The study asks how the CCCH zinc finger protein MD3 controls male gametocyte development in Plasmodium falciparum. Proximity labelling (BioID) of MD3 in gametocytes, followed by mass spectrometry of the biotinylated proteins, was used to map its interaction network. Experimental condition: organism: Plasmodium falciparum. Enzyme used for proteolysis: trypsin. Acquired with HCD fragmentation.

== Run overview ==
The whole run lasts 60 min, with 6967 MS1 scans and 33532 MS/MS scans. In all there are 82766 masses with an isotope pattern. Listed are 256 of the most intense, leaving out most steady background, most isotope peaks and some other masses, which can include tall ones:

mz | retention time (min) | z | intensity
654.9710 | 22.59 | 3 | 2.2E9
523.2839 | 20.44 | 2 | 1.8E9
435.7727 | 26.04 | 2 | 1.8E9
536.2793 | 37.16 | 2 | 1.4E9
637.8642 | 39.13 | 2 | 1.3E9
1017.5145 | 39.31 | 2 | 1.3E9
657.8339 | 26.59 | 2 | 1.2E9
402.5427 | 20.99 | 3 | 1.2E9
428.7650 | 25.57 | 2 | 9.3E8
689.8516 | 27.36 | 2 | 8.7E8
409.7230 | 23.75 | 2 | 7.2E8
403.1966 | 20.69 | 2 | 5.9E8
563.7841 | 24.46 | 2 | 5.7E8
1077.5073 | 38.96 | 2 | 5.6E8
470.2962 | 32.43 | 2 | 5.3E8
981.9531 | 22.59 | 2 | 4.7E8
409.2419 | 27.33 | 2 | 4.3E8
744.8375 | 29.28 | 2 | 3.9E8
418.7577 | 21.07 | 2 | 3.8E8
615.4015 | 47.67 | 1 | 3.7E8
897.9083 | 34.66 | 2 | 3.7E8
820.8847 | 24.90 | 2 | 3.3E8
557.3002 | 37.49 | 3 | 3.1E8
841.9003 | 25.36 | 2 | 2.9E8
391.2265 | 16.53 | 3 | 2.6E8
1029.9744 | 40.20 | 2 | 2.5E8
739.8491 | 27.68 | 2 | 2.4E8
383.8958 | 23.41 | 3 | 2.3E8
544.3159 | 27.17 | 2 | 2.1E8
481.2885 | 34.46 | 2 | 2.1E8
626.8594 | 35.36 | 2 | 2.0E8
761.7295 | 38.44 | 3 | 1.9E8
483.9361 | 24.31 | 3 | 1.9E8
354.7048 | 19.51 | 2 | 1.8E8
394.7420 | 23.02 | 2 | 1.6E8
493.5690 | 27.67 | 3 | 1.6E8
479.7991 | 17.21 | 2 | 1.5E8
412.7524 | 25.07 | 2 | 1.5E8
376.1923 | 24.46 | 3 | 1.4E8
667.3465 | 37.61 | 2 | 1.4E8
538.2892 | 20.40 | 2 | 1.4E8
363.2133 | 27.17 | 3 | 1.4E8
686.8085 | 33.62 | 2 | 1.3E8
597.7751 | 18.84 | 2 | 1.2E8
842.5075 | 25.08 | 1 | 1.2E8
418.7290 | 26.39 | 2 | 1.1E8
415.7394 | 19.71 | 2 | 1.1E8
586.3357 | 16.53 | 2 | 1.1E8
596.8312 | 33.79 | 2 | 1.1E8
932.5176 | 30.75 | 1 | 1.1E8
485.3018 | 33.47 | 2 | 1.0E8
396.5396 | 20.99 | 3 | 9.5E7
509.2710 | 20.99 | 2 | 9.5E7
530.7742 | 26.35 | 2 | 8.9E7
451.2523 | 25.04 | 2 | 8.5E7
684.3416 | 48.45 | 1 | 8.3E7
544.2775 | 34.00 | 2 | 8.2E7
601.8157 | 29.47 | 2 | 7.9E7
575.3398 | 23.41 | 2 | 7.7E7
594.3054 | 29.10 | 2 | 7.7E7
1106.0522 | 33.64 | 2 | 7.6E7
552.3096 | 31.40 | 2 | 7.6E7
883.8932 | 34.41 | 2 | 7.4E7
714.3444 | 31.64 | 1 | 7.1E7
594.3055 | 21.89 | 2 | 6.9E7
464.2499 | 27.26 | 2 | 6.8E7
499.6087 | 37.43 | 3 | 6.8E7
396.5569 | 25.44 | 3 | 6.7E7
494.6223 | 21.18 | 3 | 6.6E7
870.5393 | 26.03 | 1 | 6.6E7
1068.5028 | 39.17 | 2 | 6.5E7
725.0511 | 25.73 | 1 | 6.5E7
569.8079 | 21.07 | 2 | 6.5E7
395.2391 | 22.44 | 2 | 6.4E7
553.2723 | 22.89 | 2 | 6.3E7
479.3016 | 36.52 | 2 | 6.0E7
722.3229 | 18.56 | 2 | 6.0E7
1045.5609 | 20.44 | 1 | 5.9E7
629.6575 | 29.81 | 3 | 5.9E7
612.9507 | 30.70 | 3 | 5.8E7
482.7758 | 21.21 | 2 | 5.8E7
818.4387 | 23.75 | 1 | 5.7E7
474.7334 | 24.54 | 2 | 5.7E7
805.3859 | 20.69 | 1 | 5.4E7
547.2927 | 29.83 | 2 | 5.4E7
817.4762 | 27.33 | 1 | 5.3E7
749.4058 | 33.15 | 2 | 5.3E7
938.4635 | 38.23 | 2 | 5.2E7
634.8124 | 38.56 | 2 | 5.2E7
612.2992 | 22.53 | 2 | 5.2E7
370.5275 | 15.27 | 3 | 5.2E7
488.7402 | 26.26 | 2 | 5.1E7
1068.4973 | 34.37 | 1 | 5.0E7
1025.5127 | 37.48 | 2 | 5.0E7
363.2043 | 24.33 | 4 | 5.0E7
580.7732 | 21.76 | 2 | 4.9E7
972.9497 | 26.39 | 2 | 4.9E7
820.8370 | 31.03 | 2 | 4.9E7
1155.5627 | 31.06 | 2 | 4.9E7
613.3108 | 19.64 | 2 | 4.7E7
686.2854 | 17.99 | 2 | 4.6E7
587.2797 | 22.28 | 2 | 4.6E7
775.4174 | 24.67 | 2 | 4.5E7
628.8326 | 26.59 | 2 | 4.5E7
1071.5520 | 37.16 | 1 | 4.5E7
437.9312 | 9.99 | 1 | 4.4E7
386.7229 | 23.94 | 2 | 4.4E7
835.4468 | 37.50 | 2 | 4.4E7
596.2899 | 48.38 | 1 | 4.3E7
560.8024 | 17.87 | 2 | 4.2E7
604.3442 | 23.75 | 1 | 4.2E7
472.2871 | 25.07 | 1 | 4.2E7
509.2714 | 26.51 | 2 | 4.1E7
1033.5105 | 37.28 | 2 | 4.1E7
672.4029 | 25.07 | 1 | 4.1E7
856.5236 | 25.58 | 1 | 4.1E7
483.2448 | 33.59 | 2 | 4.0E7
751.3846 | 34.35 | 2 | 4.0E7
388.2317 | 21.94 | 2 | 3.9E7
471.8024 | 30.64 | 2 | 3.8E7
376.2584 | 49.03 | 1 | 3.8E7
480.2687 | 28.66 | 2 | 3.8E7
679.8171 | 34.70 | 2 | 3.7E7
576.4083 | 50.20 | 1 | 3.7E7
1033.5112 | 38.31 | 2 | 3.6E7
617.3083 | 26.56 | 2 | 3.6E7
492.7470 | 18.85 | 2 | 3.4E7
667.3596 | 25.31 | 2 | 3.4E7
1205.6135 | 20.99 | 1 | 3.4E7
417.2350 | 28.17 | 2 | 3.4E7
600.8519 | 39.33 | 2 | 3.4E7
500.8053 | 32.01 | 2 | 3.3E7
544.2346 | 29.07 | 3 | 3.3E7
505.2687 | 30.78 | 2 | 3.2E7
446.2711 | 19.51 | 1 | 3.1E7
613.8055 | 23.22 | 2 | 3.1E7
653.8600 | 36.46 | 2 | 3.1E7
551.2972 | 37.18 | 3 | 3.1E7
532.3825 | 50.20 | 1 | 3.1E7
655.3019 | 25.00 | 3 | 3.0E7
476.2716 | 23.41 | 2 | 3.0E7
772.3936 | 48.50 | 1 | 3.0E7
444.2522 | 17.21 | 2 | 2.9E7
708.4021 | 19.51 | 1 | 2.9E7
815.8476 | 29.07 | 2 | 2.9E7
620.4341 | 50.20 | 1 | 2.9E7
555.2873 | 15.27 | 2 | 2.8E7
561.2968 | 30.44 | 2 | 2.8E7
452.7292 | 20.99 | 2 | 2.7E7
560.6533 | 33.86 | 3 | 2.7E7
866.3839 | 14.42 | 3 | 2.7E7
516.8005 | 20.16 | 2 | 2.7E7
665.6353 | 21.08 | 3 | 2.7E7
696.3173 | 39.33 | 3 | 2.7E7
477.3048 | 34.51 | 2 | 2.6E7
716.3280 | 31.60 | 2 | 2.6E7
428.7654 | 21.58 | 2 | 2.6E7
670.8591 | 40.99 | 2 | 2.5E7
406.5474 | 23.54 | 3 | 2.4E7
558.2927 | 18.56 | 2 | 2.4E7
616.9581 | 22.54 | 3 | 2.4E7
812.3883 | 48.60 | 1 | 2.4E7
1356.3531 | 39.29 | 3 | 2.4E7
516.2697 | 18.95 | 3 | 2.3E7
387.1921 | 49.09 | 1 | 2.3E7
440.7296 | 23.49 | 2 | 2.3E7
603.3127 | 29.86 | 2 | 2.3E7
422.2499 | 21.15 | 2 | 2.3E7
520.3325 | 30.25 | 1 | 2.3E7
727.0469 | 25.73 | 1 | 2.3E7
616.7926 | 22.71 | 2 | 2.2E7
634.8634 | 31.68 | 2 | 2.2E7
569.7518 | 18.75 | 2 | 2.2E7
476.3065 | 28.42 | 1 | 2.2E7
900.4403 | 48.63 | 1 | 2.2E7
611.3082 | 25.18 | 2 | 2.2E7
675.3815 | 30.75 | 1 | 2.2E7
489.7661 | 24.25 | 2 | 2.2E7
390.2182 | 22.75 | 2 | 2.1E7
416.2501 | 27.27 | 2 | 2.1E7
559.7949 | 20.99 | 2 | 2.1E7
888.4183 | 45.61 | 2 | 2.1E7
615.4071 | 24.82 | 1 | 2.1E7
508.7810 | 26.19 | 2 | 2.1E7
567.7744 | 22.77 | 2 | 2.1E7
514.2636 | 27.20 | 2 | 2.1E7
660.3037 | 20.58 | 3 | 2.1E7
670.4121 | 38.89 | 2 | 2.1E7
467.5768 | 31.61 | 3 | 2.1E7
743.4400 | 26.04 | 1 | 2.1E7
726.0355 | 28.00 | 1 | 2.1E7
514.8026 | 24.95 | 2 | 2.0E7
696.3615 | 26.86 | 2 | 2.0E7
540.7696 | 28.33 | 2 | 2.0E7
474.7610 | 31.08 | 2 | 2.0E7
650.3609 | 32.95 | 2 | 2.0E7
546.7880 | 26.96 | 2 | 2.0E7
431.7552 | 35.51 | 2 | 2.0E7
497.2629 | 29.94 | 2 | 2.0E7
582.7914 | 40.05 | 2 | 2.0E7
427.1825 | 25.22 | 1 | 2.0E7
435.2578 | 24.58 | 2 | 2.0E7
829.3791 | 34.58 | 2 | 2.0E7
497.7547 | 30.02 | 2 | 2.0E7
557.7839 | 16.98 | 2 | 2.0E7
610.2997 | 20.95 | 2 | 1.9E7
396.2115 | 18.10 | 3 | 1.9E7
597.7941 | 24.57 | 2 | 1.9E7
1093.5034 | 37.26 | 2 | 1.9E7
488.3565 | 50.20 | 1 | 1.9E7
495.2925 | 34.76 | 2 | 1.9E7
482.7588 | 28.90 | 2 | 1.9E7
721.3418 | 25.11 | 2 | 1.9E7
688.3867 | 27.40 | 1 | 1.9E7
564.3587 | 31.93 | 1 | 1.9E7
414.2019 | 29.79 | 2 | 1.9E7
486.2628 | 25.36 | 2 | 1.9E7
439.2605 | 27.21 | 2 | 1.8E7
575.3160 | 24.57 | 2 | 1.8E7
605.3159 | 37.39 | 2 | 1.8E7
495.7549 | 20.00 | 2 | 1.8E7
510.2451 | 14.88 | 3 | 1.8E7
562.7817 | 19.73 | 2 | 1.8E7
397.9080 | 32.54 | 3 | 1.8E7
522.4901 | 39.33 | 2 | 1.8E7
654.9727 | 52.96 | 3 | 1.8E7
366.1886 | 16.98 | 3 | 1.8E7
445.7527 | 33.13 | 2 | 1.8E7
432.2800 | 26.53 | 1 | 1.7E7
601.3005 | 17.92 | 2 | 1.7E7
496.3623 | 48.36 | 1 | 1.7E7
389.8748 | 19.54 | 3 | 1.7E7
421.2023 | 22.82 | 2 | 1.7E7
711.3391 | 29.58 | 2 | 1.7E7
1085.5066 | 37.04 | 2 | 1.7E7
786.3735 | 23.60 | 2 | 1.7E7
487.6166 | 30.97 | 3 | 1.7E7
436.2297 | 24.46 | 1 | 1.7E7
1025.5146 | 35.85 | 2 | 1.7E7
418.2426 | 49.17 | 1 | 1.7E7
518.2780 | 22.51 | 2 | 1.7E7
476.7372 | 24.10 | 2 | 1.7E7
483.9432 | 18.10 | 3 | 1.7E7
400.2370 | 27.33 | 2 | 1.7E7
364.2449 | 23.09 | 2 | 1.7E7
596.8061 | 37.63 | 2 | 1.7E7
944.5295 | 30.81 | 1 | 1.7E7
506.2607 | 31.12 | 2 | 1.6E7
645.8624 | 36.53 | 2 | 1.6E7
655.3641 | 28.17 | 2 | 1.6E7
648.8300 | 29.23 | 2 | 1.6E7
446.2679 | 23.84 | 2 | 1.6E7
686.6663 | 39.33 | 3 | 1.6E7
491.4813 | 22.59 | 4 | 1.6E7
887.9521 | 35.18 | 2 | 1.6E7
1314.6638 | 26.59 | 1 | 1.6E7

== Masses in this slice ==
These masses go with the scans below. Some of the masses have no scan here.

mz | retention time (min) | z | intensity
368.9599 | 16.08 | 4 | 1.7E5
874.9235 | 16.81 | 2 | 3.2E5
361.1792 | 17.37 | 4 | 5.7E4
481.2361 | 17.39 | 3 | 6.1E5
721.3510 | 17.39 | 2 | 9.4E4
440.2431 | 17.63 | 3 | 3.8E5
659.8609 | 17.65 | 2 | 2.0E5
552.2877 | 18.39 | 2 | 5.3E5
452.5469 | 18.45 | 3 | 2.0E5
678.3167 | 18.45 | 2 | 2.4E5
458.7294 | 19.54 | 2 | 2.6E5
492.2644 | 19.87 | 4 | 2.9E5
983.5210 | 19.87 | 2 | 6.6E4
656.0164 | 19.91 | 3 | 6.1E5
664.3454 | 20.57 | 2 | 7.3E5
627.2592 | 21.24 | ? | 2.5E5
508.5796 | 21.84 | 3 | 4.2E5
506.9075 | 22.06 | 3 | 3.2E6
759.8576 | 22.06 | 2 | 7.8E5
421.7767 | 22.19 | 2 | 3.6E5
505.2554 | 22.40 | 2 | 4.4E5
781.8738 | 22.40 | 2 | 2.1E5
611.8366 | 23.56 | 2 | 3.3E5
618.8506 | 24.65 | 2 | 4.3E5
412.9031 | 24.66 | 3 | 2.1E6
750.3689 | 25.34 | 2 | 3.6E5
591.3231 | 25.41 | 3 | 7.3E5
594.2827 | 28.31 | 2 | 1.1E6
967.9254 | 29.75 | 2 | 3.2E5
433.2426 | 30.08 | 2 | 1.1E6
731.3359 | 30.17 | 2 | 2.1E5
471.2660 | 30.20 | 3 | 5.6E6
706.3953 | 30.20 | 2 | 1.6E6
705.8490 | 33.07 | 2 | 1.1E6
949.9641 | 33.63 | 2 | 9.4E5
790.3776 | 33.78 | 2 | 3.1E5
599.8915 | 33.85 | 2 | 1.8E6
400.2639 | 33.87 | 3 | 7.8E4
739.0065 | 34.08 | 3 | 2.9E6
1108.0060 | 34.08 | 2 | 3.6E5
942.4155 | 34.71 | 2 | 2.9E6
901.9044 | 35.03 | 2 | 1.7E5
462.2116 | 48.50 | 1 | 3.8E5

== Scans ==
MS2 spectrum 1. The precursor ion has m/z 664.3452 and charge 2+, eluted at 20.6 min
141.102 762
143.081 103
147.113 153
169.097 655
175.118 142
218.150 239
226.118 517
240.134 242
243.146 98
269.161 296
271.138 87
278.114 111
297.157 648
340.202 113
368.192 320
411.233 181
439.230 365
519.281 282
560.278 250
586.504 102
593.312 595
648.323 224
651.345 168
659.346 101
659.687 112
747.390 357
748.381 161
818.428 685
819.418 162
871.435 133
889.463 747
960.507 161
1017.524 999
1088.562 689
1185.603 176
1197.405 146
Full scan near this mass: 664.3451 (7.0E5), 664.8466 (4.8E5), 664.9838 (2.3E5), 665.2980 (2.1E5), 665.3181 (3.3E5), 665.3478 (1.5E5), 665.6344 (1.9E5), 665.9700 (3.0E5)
Top hit: not identified

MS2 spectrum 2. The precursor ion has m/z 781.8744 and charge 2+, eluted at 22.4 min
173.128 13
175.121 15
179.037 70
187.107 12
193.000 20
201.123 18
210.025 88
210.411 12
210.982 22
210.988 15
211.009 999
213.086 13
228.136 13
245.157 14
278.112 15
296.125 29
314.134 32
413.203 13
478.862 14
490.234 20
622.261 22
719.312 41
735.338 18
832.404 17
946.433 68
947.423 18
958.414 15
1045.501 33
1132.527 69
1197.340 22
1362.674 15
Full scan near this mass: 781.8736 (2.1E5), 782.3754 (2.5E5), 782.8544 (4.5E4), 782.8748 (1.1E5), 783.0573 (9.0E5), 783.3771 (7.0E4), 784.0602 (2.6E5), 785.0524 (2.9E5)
Top hit: ETTVSVNINDSNNR
Match confidence: 99%
Ion assignments: [(175.121, "y1"), (213.086, "b2-H2O"), (314.134, "b3-H2O"), (413.203, "b4-H2O"), (490.234, "y4"), (719.312, "y6"), (832.404, "y7"), (946.433, "y8"), (1045.501, "y9"), (1132.527, "y10")]

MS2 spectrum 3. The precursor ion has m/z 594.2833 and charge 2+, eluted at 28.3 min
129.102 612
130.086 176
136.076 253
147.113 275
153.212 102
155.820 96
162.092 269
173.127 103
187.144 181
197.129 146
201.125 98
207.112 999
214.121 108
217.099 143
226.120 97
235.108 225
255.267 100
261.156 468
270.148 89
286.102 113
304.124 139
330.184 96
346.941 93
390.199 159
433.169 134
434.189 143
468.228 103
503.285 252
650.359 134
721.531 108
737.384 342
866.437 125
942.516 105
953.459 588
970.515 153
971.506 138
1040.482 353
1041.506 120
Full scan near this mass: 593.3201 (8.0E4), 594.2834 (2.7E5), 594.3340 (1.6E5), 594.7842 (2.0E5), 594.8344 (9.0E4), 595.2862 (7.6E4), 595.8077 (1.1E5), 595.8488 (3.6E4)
Top hit: FSSESFLENK
Match confidence: 99%
Ion assignments: [(129.102, "y1-H2O"), (130.086, "y1-NH3"), (147.113, "y1"), (207.112, "a2"), (217.099, "b2-H2O"), (235.108, "b2"), (261.156, "y2"), (390.199, "y3"), (433.169, "b4-H2O"), (468.228, "y8-H2O++"), (503.285, "y4"), (737.384, "y6"), (953.459, "y8"), (1040.482, "y9")]

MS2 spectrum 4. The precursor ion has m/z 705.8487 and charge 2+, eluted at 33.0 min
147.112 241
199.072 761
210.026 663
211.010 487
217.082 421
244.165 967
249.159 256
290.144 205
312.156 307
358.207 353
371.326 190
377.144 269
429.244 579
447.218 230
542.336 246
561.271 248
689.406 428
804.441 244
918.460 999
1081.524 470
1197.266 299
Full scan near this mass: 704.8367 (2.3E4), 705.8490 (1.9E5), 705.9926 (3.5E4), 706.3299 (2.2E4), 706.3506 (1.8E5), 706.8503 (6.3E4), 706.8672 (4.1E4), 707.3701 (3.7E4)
Top hit: ESLYNDFIANPK
Match confidence: 99%
Ion assignments: [(147.112, "y1"), (199.072, "b2-H2O"), (217.082, "b2"), (244.165, "y2"), (312.156, "b3-H2O"), (358.207, "y3"), (377.144, "internal-NDF"), (429.244, "y4"), (542.336, "y5"), (689.406, "y6"), (918.460, "y8"), (1081.524, "y9")]

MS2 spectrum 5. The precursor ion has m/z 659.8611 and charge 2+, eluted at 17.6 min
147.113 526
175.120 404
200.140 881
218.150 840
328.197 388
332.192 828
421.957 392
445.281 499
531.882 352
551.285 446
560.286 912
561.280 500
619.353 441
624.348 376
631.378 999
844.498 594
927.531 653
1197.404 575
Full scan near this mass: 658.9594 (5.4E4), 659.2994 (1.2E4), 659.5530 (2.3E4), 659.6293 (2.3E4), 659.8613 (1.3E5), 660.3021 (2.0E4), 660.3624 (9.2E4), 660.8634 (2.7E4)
Top hit: AKQM[Oxidation]NVSVINAK
Match confidence: 99%
Ion assignments: [(147.113, "y1"), (200.140, "b2"), (218.150, "y2"), (328.197, "b3"), (332.192, "y3"), (445.281, "y4"), (551.285, "b10++"), (560.286, "y10++"), (624.348, "y11++"), (631.378, "y6"), (844.498, "y8"), (927.531, "y9-CH4SO")]

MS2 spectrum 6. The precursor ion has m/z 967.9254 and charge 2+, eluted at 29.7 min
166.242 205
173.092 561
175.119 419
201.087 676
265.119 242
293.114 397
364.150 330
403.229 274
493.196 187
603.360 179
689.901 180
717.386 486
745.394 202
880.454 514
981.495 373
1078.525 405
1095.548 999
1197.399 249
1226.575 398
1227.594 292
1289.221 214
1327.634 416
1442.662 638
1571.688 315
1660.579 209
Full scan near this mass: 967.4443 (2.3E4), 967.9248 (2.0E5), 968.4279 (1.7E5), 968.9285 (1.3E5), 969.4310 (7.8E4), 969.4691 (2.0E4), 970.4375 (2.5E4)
Top hit: AEYEDTMNTYNSIVER
Match confidence: 99%
Ion assignments: [(173.092, "a2"), (175.119, "y1"), (201.087, "b2"), (265.119, "internal-TY"), (293.114, "internal-EY"), (364.150, "b3"), (403.229, "y3"), (493.196, "b4"), (717.386, "y6"), (880.454, "y7"), (981.495, "y8"), (1078.525, "y9-NH3"), (1095.548, "y9"), (1226.575, "y10"), (1327.634, "y11"), (1442.662, "y12"), (1571.688, "y13")]

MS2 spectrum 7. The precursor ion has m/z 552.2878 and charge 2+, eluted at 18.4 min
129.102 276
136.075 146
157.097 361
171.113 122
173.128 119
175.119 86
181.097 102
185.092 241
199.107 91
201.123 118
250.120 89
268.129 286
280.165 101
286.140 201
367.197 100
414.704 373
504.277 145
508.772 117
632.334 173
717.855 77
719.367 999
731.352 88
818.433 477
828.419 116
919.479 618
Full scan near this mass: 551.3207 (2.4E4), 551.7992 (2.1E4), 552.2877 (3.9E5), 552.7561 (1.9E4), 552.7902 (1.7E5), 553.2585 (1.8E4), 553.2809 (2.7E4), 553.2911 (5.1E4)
Top hit: SPTVSQVTER
Match confidence: 99%
Ion assignments: [(157.097, "a2"), (171.113, "internal-PT-CO"), (173.128, "internal-TV-CO"), (175.119, "y1"), (181.097, "internal-PT-H2O"), (185.092, "b2"), (199.107, "internal-PT"), (201.123, "internal-TV"), (268.129, "b3-H2O"), (286.140, "b3"), (367.197, "b4-H2O"), (504.277, "y4"), (508.772, "y9++"), (632.334, "y5"), (719.367, "y6"), (818.433, "y7"), (919.479, "y8")]

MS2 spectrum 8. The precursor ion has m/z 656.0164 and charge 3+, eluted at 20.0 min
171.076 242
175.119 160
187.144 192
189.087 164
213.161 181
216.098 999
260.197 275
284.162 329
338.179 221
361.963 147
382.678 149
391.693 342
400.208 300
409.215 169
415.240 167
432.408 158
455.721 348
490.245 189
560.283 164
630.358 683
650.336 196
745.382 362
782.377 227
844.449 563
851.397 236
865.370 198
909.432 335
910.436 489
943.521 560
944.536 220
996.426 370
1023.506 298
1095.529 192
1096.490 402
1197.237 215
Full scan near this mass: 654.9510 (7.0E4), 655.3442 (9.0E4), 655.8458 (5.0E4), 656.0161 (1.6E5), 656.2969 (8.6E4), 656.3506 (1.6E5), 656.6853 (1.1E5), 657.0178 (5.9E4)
Top hit: TVHASTANQLVVDGPSKGGK
Match confidence: 90%
Ion assignments: [(171.076, "internal-ST-H2O"), (189.087, "internal-ST"), (338.179, "b3"), (391.693, "b8++"), (409.215, "b4"), (455.721, "b9++"), (630.358, "y7"), (650.336, "prec-NH3+++"), (745.382, "y8"), (782.377, "b8"), (844.449, "y9"), (910.436, "b9"), (943.521, "y10")]

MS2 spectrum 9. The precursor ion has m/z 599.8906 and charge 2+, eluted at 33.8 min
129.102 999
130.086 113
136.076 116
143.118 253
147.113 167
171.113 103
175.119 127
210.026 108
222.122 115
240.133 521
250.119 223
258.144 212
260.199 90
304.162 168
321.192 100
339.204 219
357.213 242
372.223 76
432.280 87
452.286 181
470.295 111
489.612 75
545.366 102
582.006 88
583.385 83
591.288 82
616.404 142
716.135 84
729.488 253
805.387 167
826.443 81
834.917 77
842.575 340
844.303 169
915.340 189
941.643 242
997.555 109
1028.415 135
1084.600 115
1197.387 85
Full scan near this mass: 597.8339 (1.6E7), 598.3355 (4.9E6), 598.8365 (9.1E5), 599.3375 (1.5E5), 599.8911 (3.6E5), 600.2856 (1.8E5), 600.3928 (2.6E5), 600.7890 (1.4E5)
Top hit: EKVIIALTAIK
Match confidence: 99%
Ion assignments: [(129.102, "y1-H2O"), (130.086, "y1-NH3"), (147.113, "y1"), (240.133, "b2-H2O"), (258.144, "b2"), (260.199, "y2"), (339.204, "b3-H2O"), (357.213, "b3"), (432.280, "y4"), (452.286, "b4-H2O"), (470.295, "b4"), (545.366, "y5"), (583.385, "b5"), (616.404, "y6"), (729.488, "y7"), (842.575, "y8"), (941.643, "y9")]

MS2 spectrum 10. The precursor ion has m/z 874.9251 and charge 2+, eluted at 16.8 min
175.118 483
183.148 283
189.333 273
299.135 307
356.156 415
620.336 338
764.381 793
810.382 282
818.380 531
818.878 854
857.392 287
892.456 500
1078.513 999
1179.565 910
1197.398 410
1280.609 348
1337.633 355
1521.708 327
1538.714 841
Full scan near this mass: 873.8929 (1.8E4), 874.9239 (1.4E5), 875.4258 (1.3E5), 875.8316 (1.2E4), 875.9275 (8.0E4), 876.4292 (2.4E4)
Top hit: LPSNGTTGEQGSSTGTVR
Match confidence: 99%
Ion assignments: [(175.118, "y1"), (183.148, "a2"), (299.135, "internal-PSN"), (356.156, "internal-PSNG"), (620.336, "y6"), (764.381, "y8"), (818.380, "y17++"), (818.878, "y17++ isotope"), (857.392, "b9"), (892.456, "y9"), (1078.513, "y11"), (1179.565, "y12"), (1280.609, "y13"), (1337.633, "y14"), (1521.708, "y16-NH3"), (1538.714, "y16")]

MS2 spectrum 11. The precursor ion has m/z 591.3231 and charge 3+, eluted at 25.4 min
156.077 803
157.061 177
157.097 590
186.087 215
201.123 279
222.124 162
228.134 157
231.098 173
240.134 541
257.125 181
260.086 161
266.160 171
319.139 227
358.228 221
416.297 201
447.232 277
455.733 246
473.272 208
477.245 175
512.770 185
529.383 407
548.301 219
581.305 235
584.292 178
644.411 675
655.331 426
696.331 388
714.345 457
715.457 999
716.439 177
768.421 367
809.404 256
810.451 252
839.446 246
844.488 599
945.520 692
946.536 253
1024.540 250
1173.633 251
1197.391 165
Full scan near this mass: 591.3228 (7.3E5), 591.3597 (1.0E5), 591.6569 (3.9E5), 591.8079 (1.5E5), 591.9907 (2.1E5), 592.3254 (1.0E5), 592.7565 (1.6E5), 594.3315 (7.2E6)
Top hit: EKQNVDITEADIIRK
Match confidence: 99%
Ion assignments: [(231.098, "internal-TE"), (240.134, "b2-H2O"), (358.228, "y6++"), (416.297, "y3"), (455.733, "b8-H2O++"), (473.272, "y8++"), (529.383, "y4"), (581.305, "b5-H2O"), (644.411, "y5"), (696.331, "b6-H2O"), (714.345, "b6"), (715.457, "y6"), (809.404, "b7-H2O"), (844.488, "y7"), (945.520, "y8"), (1173.633, "y10")]

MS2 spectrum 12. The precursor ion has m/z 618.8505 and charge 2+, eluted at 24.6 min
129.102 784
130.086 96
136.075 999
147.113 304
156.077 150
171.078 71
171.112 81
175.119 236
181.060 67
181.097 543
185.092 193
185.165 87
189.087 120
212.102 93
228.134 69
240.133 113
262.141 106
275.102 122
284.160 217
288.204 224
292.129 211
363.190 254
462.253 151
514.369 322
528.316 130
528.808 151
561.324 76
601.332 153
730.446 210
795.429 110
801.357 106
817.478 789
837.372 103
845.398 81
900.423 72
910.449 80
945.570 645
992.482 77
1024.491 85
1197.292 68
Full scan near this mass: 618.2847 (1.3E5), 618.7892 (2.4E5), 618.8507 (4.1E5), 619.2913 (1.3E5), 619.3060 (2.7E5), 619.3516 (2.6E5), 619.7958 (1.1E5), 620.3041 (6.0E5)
Top hit: YQKSTDLLIR
Match confidence: 99%
Ion assignments: [(136.075, "Y immonium"), (171.078, "internal-ST-H2O"), (175.119, "y1"), (189.087, "internal-ST"), (275.102, "b2-NH3"), (288.204, "y2"), (292.129, "b2"), (514.369, "y4"), (528.316, "y9-H2O++"), (528.808, "y9-NH3++"), (730.446, "y6"), (817.478, "y7"), (945.570, "y8")]

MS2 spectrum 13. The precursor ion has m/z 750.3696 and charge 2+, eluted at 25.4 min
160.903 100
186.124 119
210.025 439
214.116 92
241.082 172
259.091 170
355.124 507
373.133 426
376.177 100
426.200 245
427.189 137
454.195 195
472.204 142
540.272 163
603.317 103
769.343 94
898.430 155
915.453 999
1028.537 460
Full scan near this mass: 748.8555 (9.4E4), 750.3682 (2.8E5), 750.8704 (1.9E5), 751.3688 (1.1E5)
Top hit: EENVLPTNNLNDK
Match confidence: 99%
Ion assignments: [(241.082, "b2-H2O"), (259.091, "b2"), (355.124, "b3-H2O"), (373.133, "b3"), (376.177, "y3"), (454.195, "b4-H2O"), (472.204, "b4"), (603.317, "y5"), (898.430, "y8-NH3"), (915.453, "y8"), (1028.537, "y9")]

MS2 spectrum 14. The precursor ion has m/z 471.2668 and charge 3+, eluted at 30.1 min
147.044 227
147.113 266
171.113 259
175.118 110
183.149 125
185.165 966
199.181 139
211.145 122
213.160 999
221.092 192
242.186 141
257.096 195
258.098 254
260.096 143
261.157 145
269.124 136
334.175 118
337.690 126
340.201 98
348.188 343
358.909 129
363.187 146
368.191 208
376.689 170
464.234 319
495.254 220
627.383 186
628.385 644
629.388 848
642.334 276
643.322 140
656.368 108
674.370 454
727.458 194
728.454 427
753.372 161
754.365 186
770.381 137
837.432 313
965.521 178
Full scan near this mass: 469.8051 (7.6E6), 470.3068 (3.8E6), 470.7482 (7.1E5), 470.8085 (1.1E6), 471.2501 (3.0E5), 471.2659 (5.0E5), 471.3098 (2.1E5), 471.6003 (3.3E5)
Top hit: YGLIKYPLTSEK
Match confidence: 99%
Ion assignments: [(147.113, "y1"), (221.092, "b2"), (334.175, "b3"), (337.690, "y6++"), (363.187, "y3"), (464.234, "y4"), (674.370, "y6"), (837.432, "y7"), (965.521, "y8")]

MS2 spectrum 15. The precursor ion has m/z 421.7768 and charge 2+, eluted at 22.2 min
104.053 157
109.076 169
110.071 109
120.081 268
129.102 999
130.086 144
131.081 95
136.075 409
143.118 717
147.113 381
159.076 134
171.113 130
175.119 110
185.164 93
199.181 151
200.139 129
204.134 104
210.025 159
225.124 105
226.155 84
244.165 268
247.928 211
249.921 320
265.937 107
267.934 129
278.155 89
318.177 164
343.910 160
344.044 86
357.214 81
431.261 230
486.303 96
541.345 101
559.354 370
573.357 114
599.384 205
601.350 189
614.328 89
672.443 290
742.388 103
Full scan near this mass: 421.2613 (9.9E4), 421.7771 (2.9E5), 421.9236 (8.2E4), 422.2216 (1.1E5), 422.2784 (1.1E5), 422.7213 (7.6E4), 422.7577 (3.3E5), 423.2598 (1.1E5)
Top hit: GLIKLNGK
Match confidence: 99%
Ion assignments: [(129.102, "y1-H2O"), (130.086, "y1-NH3"), (143.118, "a2"), (147.113, "y1"), (171.113, "b2"), (204.134, "y2"), (318.177, "y3"), (431.261, "y4"), (559.354, "y5"), (672.443, "y6")]

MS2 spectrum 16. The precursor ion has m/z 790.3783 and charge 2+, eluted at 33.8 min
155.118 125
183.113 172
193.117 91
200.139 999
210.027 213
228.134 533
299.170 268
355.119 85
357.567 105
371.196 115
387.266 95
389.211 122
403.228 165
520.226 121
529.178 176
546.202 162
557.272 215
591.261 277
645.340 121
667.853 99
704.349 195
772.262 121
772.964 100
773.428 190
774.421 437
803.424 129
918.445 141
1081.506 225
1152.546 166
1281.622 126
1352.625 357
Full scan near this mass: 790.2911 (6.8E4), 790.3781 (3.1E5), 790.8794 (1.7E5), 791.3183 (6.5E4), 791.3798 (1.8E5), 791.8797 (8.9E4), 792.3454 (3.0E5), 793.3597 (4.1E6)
Top hit: NIAEAYDVLADEEK
Match confidence: 99%
Ion assignments: [(200.139, "a2"), (228.134, "b2"), (299.170, "b3"), (520.226, "y4"), (591.261, "y5"), (704.349, "y6"), (803.424, "y7"), (918.445, "y8"), (1081.506, "y9"), (1152.546, "y10"), (1352.625, "y12")]

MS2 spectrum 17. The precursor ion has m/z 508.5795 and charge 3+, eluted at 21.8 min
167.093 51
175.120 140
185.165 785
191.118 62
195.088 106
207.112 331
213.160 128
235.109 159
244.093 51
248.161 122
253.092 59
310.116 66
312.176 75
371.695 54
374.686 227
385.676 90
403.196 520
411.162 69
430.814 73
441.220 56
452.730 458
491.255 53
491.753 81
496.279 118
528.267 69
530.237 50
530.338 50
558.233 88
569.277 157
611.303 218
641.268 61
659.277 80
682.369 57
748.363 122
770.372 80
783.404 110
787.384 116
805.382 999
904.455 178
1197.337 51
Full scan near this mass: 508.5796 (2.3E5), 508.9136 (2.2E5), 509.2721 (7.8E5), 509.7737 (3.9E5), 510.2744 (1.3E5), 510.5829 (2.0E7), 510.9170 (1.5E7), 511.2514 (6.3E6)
Top hit: YAFSGGGTTIQEHR
Match confidence: 99%
Ion assignments: [(175.120, "y1"), (207.112, "a2"), (235.109, "b2"), (312.176, "y2"), (441.220, "y3"), (528.267, "y10++"), (569.277, "y4"), (682.369, "y5"), (783.404, "y6")]

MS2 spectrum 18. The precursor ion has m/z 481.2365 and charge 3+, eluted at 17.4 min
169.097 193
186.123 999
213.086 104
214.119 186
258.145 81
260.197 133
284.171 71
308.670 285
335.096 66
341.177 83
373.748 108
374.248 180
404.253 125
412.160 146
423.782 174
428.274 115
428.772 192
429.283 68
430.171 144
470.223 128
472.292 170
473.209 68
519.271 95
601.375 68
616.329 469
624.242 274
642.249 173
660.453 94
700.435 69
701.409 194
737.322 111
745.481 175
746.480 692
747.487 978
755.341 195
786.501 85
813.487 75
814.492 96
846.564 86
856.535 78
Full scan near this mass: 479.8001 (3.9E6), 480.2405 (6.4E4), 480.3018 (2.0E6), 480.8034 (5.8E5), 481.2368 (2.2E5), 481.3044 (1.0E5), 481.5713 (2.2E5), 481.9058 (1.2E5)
Top hit: EYHPDIAPDKEK
Match confidence: 99%
Ion assignments: [(258.145, "y2-H2O"), (308.670, "y5++"), (404.253, "y3"), (412.160, "b3-H2O"), (430.171, "b3"), (470.223, "internal-PDKE"), (519.271, "y4"), (616.329, "y5"), (624.242, "b5-H2O"), (642.249, "b5"), (737.322, "b6-H2O"), (755.341, "b6")]

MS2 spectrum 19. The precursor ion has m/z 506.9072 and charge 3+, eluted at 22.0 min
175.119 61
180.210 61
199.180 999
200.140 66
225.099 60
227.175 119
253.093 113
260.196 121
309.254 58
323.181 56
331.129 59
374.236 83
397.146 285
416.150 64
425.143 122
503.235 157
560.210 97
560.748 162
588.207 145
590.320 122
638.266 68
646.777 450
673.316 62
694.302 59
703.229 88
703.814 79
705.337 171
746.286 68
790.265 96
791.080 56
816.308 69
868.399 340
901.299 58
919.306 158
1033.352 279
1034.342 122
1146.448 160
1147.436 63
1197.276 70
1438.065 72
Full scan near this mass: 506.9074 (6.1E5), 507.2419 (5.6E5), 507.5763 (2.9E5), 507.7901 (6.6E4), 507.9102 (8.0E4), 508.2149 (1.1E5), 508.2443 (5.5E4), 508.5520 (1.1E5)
Top hit: LIGDDHYDSENIK
Match confidence: 99%
Ion assignments: [(199.180, "a2"), (225.099, "internal-DH-CO"), (227.175, "b2"), (253.093, "internal-DH"), (260.196, "y2"), (374.236, "y3"), (425.143, "internal-GDDH"), (503.235, "y8++"), (560.748, "y9++"), (590.320, "y5"), (638.266, "y11-NH3++"), (646.777, "y11++"), (694.302, "y12-H2O++"), (705.337, "y6"), (868.399, "y7")]

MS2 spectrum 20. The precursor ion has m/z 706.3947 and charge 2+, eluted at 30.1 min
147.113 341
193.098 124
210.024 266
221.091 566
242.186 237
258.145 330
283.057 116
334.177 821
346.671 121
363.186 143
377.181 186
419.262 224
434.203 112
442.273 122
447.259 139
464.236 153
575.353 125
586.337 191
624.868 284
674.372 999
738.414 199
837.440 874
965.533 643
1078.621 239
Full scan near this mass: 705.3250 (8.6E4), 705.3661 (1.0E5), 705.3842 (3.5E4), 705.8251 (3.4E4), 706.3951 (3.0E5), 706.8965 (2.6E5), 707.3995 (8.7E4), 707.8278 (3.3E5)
Same neutral mass as scan 14, at another charge and at about the same time. Shared peaks include that scan's b2, b3, y1, y3, y4, y6, y7 and y8.
Top hit: YGLIKYPLTSEK
Match confidence: 99%
Ion assignments: [(147.113, "y1"), (193.098, "a2"), (221.091, "b2"), (242.186, "internal-IK"), (258.145, "y2-H2O"), (334.177, "b3"), (363.186, "y3"), (447.259, "b4"), (464.236, "y4"), (575.353, "b5"), (624.868, "y11++"), (674.372, "y6"), (738.414, "b6"), (837.440, "y7"), (965.533, "y8"), (1078.621, "y9")]

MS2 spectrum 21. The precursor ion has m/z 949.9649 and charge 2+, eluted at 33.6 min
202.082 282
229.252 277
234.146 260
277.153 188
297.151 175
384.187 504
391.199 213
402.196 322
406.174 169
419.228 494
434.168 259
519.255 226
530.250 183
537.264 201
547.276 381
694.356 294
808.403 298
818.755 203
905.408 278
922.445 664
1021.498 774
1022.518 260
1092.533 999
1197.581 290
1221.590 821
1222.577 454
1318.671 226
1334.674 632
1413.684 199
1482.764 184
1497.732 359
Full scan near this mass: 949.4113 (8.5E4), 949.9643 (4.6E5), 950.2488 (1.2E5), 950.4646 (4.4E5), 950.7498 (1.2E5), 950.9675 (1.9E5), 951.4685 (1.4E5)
Top hit: LSNSYLEAVNNFQNASK
Match confidence: 99%
Ion assignments: [(202.082, "internal-SN"), (234.146, "y2"), (277.153, "internal-YL"), (297.151, "b3-H2O"), (384.187, "b4-H2O"), (402.196, "b4"), (419.228, "y4"), (530.250, "y5-NH3"), (547.276, "y5"), (694.356, "y6"), (808.403, "y7"), (905.408, "y8-NH3"), (922.445, "y8"), (1021.498, "y9"), (1092.533, "y10"), (1221.590, "y11"), (1334.674, "y12"), (1497.732, "y13")]

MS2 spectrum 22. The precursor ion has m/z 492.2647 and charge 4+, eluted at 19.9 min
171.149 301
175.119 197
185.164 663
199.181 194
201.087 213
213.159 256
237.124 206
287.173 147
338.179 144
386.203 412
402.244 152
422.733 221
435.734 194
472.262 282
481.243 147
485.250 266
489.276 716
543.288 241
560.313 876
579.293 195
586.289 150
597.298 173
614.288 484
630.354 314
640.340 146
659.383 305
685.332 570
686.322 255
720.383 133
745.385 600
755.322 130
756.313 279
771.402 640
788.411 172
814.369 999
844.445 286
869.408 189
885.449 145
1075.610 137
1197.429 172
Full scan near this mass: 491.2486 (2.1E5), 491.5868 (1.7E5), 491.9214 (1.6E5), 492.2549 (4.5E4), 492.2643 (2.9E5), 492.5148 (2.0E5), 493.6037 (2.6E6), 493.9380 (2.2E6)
The same neutral mass as scan 8, in a different charge state and at about the same time. Recurring here: scan 8's b3, y7, y8 and y9.
Top hit: TVHASTANQLVVDGPSKGGK
Match confidence: 90%
Ion assignments: [(287.173, "y6++"), (338.179, "b3"), (422.733, "y9++"), (472.262, "y10++"), (579.293, "b6-H2O"), (597.298, "b6"), (630.354, "y7"), (745.385, "y8"), (844.445, "y9")]

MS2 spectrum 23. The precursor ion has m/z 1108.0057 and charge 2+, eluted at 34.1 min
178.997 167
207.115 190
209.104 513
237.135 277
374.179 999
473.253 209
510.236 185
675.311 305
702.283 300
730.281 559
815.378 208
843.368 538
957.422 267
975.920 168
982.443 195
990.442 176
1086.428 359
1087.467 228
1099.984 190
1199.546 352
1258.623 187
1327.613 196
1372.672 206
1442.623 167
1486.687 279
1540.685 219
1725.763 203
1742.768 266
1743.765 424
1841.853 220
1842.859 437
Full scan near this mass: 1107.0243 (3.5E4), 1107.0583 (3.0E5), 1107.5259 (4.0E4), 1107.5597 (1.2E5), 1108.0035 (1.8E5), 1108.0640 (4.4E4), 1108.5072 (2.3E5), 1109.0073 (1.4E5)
Top hit: SFDNEHLNEIQNVSDVHAF
Match confidence: 99%
Ion assignments: [(207.115, "a2"), (209.104, "internal-HA"), (237.135, "internal-VH"), (374.179, "y3"), (473.253, "y4"), (675.311, "y6"), (730.281, "b6"), (815.378, "a7"), (843.368, "b7"), (957.422, "b8"), (982.443, "y17-NH3++"), (1086.428, "b9"), (1199.546, "b10"), (1258.623, "y11"), (1327.613, "b11"), (1372.672, "y12"), (1540.685, "b13"), (1725.763, "b15-NH3"), (1742.768, "b15"), (1743.765, "b15 isotope"), (1841.853, "b16"), (1842.859, "b16 isotope")]

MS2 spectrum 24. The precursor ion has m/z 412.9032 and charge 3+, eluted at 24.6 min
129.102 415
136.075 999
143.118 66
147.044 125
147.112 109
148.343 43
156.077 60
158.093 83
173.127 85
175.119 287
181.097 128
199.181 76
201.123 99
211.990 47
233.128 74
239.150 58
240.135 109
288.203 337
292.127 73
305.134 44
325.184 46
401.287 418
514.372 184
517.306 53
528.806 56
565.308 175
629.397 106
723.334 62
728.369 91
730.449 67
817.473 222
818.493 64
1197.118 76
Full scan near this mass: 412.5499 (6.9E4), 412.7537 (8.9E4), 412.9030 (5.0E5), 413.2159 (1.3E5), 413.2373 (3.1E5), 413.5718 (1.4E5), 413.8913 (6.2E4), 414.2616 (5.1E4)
The same neutral mass as scan 12, at another charge and at about the same time. Recurring here: scan 12's b2, y1, y2, y4, y6 and y7.
Top hit: YQKSTDLLIR
Match confidence: 99%
Ion assignments: [(136.075, "Y immonium"), (158.093, "y1-NH3"), (175.119, "y1"), (288.203, "y2"), (292.127, "b2"), (401.287, "y3"), (514.372, "y4"), (528.806, "y9-NH3++"), (629.397, "y5"), (723.334, "b6"), (730.449, "y6"), (817.473, "y7")]

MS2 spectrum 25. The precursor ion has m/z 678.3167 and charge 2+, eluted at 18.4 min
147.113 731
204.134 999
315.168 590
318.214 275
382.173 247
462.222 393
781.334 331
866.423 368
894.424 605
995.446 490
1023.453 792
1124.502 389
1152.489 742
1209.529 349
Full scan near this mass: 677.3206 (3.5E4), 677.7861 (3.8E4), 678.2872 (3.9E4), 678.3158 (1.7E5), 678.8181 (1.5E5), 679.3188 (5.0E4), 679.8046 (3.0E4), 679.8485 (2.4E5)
Top hit: YRDNMTIEEGK
Match confidence: 99%
Ion assignments: [(147.113, "y1"), (204.134, "y2"), (315.168, "y3-H2O"), (462.222, "y4"), (781.334, "b6"), (866.423, "a7"), (894.424, "b7"), (1023.453, "b8"), (1124.502, "a9"), (1152.489, "b9"), (1209.529, "b10")]

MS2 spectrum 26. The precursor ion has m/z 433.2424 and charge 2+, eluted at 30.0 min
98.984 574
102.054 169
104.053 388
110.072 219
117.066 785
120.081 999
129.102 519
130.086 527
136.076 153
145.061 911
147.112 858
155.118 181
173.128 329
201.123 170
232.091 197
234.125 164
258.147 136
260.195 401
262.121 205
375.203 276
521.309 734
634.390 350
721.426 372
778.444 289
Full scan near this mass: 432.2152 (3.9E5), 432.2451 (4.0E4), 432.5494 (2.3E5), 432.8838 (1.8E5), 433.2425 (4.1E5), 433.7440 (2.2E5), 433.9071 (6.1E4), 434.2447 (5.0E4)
Top hit: SGSLNFLK
Match confidence: 95%
Ion assignments: [(117.066, "a2"), (120.081, "F immonium"), (129.102, "y1-H2O"), (130.086, "y1-NH3"), (145.061, "b2"), (147.112, "y1"), (173.128, "internal-SL-CO"), (201.123, "internal-SL"), (232.091, "b3"), (260.195, "y2"), (375.203, "internal-LNF"), (521.309, "y4"), (634.390, "y5"), (721.426, "y6"), (778.444, "y7")]

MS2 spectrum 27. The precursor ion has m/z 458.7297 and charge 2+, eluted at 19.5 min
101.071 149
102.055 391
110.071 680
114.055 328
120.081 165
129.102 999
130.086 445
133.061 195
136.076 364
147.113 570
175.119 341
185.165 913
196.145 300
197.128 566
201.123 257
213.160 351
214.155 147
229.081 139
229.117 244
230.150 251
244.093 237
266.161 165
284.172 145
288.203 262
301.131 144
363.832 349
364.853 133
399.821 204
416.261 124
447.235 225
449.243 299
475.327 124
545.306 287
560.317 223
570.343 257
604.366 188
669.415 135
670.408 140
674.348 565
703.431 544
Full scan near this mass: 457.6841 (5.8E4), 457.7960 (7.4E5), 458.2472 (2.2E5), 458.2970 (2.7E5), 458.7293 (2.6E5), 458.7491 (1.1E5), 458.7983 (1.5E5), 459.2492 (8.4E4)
Top hit: [Acetyl]-ADQIYHK
Match confidence: 90%
Ion assignments: [(101.071, "Q immonium"), (110.071, "H immonium"), (114.055, "b1"), (129.102, "y1-H2O"), (130.086, "y1-NH3"), (136.076, "Y immonium"), (147.113, "y1"), (229.081, "b2"), (266.161, "y2-H2O"), (284.172, "y2"), (447.235, "y3"), (560.317, "y4")]

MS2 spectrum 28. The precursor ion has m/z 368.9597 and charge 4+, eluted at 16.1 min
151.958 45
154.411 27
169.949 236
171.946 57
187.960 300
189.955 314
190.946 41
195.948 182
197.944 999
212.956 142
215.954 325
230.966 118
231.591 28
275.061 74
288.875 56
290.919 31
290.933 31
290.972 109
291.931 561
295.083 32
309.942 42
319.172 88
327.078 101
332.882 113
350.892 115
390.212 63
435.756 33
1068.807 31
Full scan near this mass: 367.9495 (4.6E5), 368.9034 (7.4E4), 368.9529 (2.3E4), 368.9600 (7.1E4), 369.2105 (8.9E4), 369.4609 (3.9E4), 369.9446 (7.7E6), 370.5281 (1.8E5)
Top hit: KTKEQIAAAAAASGR
Match confidence: 60%
Ion assignments: [(319.172, "y3"), (390.212, "y4"), (435.756, "b8++")]

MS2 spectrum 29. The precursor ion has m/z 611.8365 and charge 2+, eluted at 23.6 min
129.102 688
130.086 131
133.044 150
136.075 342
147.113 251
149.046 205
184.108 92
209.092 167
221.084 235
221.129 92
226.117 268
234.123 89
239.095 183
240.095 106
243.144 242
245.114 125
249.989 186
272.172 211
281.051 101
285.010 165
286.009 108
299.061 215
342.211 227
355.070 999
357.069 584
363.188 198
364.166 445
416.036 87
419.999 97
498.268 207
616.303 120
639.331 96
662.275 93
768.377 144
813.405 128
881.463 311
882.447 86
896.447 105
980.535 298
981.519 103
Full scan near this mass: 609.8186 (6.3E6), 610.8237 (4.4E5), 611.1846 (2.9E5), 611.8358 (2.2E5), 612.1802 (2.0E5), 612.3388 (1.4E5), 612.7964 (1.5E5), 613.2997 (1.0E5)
Top hit: NKVIEYISEK
Match confidence: 99%
Ion assignments: [(129.102, "y1-H2O"), (130.086, "y1-NH3"), (136.075, "Y immonium"), (147.113, "y1"), (226.117, "b2-NH3"), (243.144, "b2"), (342.211, "b3"), (363.188, "y3"), (639.331, "y5"), (768.377, "y6"), (881.463, "y7"), (980.535, "y8")]

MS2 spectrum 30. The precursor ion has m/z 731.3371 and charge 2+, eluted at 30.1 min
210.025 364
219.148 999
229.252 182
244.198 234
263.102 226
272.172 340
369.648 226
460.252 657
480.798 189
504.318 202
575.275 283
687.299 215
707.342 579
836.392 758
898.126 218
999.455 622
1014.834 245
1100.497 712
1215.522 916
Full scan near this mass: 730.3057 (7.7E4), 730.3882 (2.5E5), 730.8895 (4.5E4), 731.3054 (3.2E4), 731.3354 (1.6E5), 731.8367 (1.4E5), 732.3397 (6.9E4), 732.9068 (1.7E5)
Top hit: VFDTYNFDSTPR
Match confidence: 99%
Ion assignments: [(219.148, "a2"), (263.102, "internal-FD"), (272.172, "y2"), (460.252, "y4"), (575.275, "y5"), (836.392, "y7"), (999.455, "y8"), (1100.497, "y9"), (1215.522, "y10")]

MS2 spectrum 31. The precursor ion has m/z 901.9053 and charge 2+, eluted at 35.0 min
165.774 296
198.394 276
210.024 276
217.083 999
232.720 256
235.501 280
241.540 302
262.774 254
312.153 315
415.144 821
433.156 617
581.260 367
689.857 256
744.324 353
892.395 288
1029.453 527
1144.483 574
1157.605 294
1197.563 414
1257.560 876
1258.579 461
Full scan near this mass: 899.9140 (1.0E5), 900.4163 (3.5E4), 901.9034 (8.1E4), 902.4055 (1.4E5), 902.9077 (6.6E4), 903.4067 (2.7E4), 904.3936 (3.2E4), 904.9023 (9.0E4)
Top hit: TDSEILDGLDYSEMSK
Match confidence: 90%
Ion assignments: [(217.083, "b2"), (415.144, "b4-H2O"), (433.156, "b4"), (581.260, "y5"), (744.324, "y6"), (1029.453, "y9"), (1144.483, "y10"), (1257.560, "y11")]

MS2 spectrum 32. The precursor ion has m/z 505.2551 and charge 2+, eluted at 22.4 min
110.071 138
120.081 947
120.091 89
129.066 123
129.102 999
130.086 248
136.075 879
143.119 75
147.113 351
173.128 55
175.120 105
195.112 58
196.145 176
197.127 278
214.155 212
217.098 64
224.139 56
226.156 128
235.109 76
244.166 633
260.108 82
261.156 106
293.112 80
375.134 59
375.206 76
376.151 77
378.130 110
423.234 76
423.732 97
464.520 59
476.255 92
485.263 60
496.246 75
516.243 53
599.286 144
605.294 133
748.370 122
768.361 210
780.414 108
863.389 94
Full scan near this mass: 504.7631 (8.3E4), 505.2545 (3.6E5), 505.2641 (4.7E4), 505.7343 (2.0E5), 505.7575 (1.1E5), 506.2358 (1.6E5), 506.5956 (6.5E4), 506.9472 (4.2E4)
Top hit: QIYETMPK
Match confidence: 99%
Ion assignments: [(129.102, "y1-H2O"), (130.086, "y1-NH3"), (136.075, "Y immonium"), (147.113, "y1"), (214.155, "a2"), (224.139, "b2-H2O"), (226.156, "y2-H2O"), (244.166, "y2"), (293.112, "internal-YE"), (375.206, "y3"), (476.255, "y4"), (496.246, "prec-H2O++"), (516.243, "b4-H2O"), (605.294, "y5"), (768.361, "y6"), (863.389, "b7")]

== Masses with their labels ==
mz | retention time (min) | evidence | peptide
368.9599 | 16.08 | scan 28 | KTKEQIAAAAAASGR (uncertain)
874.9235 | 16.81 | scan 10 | LPSNGTTGEQGSSTGTVR
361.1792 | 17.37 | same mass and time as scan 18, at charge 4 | EYHPDIAPDKEK
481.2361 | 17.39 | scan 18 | EYHPDIAPDKEK
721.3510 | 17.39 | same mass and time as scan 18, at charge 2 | EYHPDIAPDKEK
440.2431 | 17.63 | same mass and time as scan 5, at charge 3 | AKQM[Oxidation]NVSVINAK
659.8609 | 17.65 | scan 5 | AKQM[Oxidation]NVSVINAK
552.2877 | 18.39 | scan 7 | SPTVSQVTER
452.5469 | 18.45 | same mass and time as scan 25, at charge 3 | YRDNMTIEEGK
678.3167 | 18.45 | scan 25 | YRDNMTIEEGK
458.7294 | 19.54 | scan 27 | [Acetyl]-ADQIYHK
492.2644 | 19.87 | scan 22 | TVHASTANQLVVDGPSKGGK
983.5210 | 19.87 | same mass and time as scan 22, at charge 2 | TVHASTANQLVVDGPSKGGK
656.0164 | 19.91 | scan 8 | TVHASTANQLVVDGPSKGGK
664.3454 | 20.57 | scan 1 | unknown
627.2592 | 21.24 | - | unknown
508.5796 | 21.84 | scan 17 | YAFSGGGTTIQEHR
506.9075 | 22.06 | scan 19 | LIGDDHYDSENIK
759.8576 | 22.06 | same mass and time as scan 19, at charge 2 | LIGDDHYDSENIK
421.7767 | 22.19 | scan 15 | GLIKLNGK
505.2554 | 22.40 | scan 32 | QIYETMPK
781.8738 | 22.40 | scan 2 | ETTVSVNINDSNNR
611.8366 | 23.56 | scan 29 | NKVIEYISEK
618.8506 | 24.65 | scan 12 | YQKSTDLLIR
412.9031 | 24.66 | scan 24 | YQKSTDLLIR
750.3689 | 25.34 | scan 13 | EENVLPTNNLNDK
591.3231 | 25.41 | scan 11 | EKQNVDITEADIIRK
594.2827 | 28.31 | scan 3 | FSSESFLENK
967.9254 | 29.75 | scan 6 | AEYEDTMNTYNSIVER
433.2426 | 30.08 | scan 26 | SGSLNFLK
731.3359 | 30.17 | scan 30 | VFDTYNFDSTPR
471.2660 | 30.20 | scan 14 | YGLIKYPLTSEK
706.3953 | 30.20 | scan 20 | YGLIKYPLTSEK
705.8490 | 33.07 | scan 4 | ESLYNDFIANPK
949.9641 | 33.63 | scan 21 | LSNSYLEAVNNFQNASK
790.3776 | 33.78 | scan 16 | NIAEAYDVLADEEK
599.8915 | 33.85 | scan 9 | EKVIIALTAIK
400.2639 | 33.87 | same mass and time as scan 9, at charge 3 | EKVIIALTAIK
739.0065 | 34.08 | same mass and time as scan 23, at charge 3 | SFDNEHLNEIQNVSDVHAF
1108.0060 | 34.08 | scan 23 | SFDNEHLNEIQNVSDVHAF
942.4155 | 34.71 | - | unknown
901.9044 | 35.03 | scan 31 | TDSEILDGLDYSEMSK
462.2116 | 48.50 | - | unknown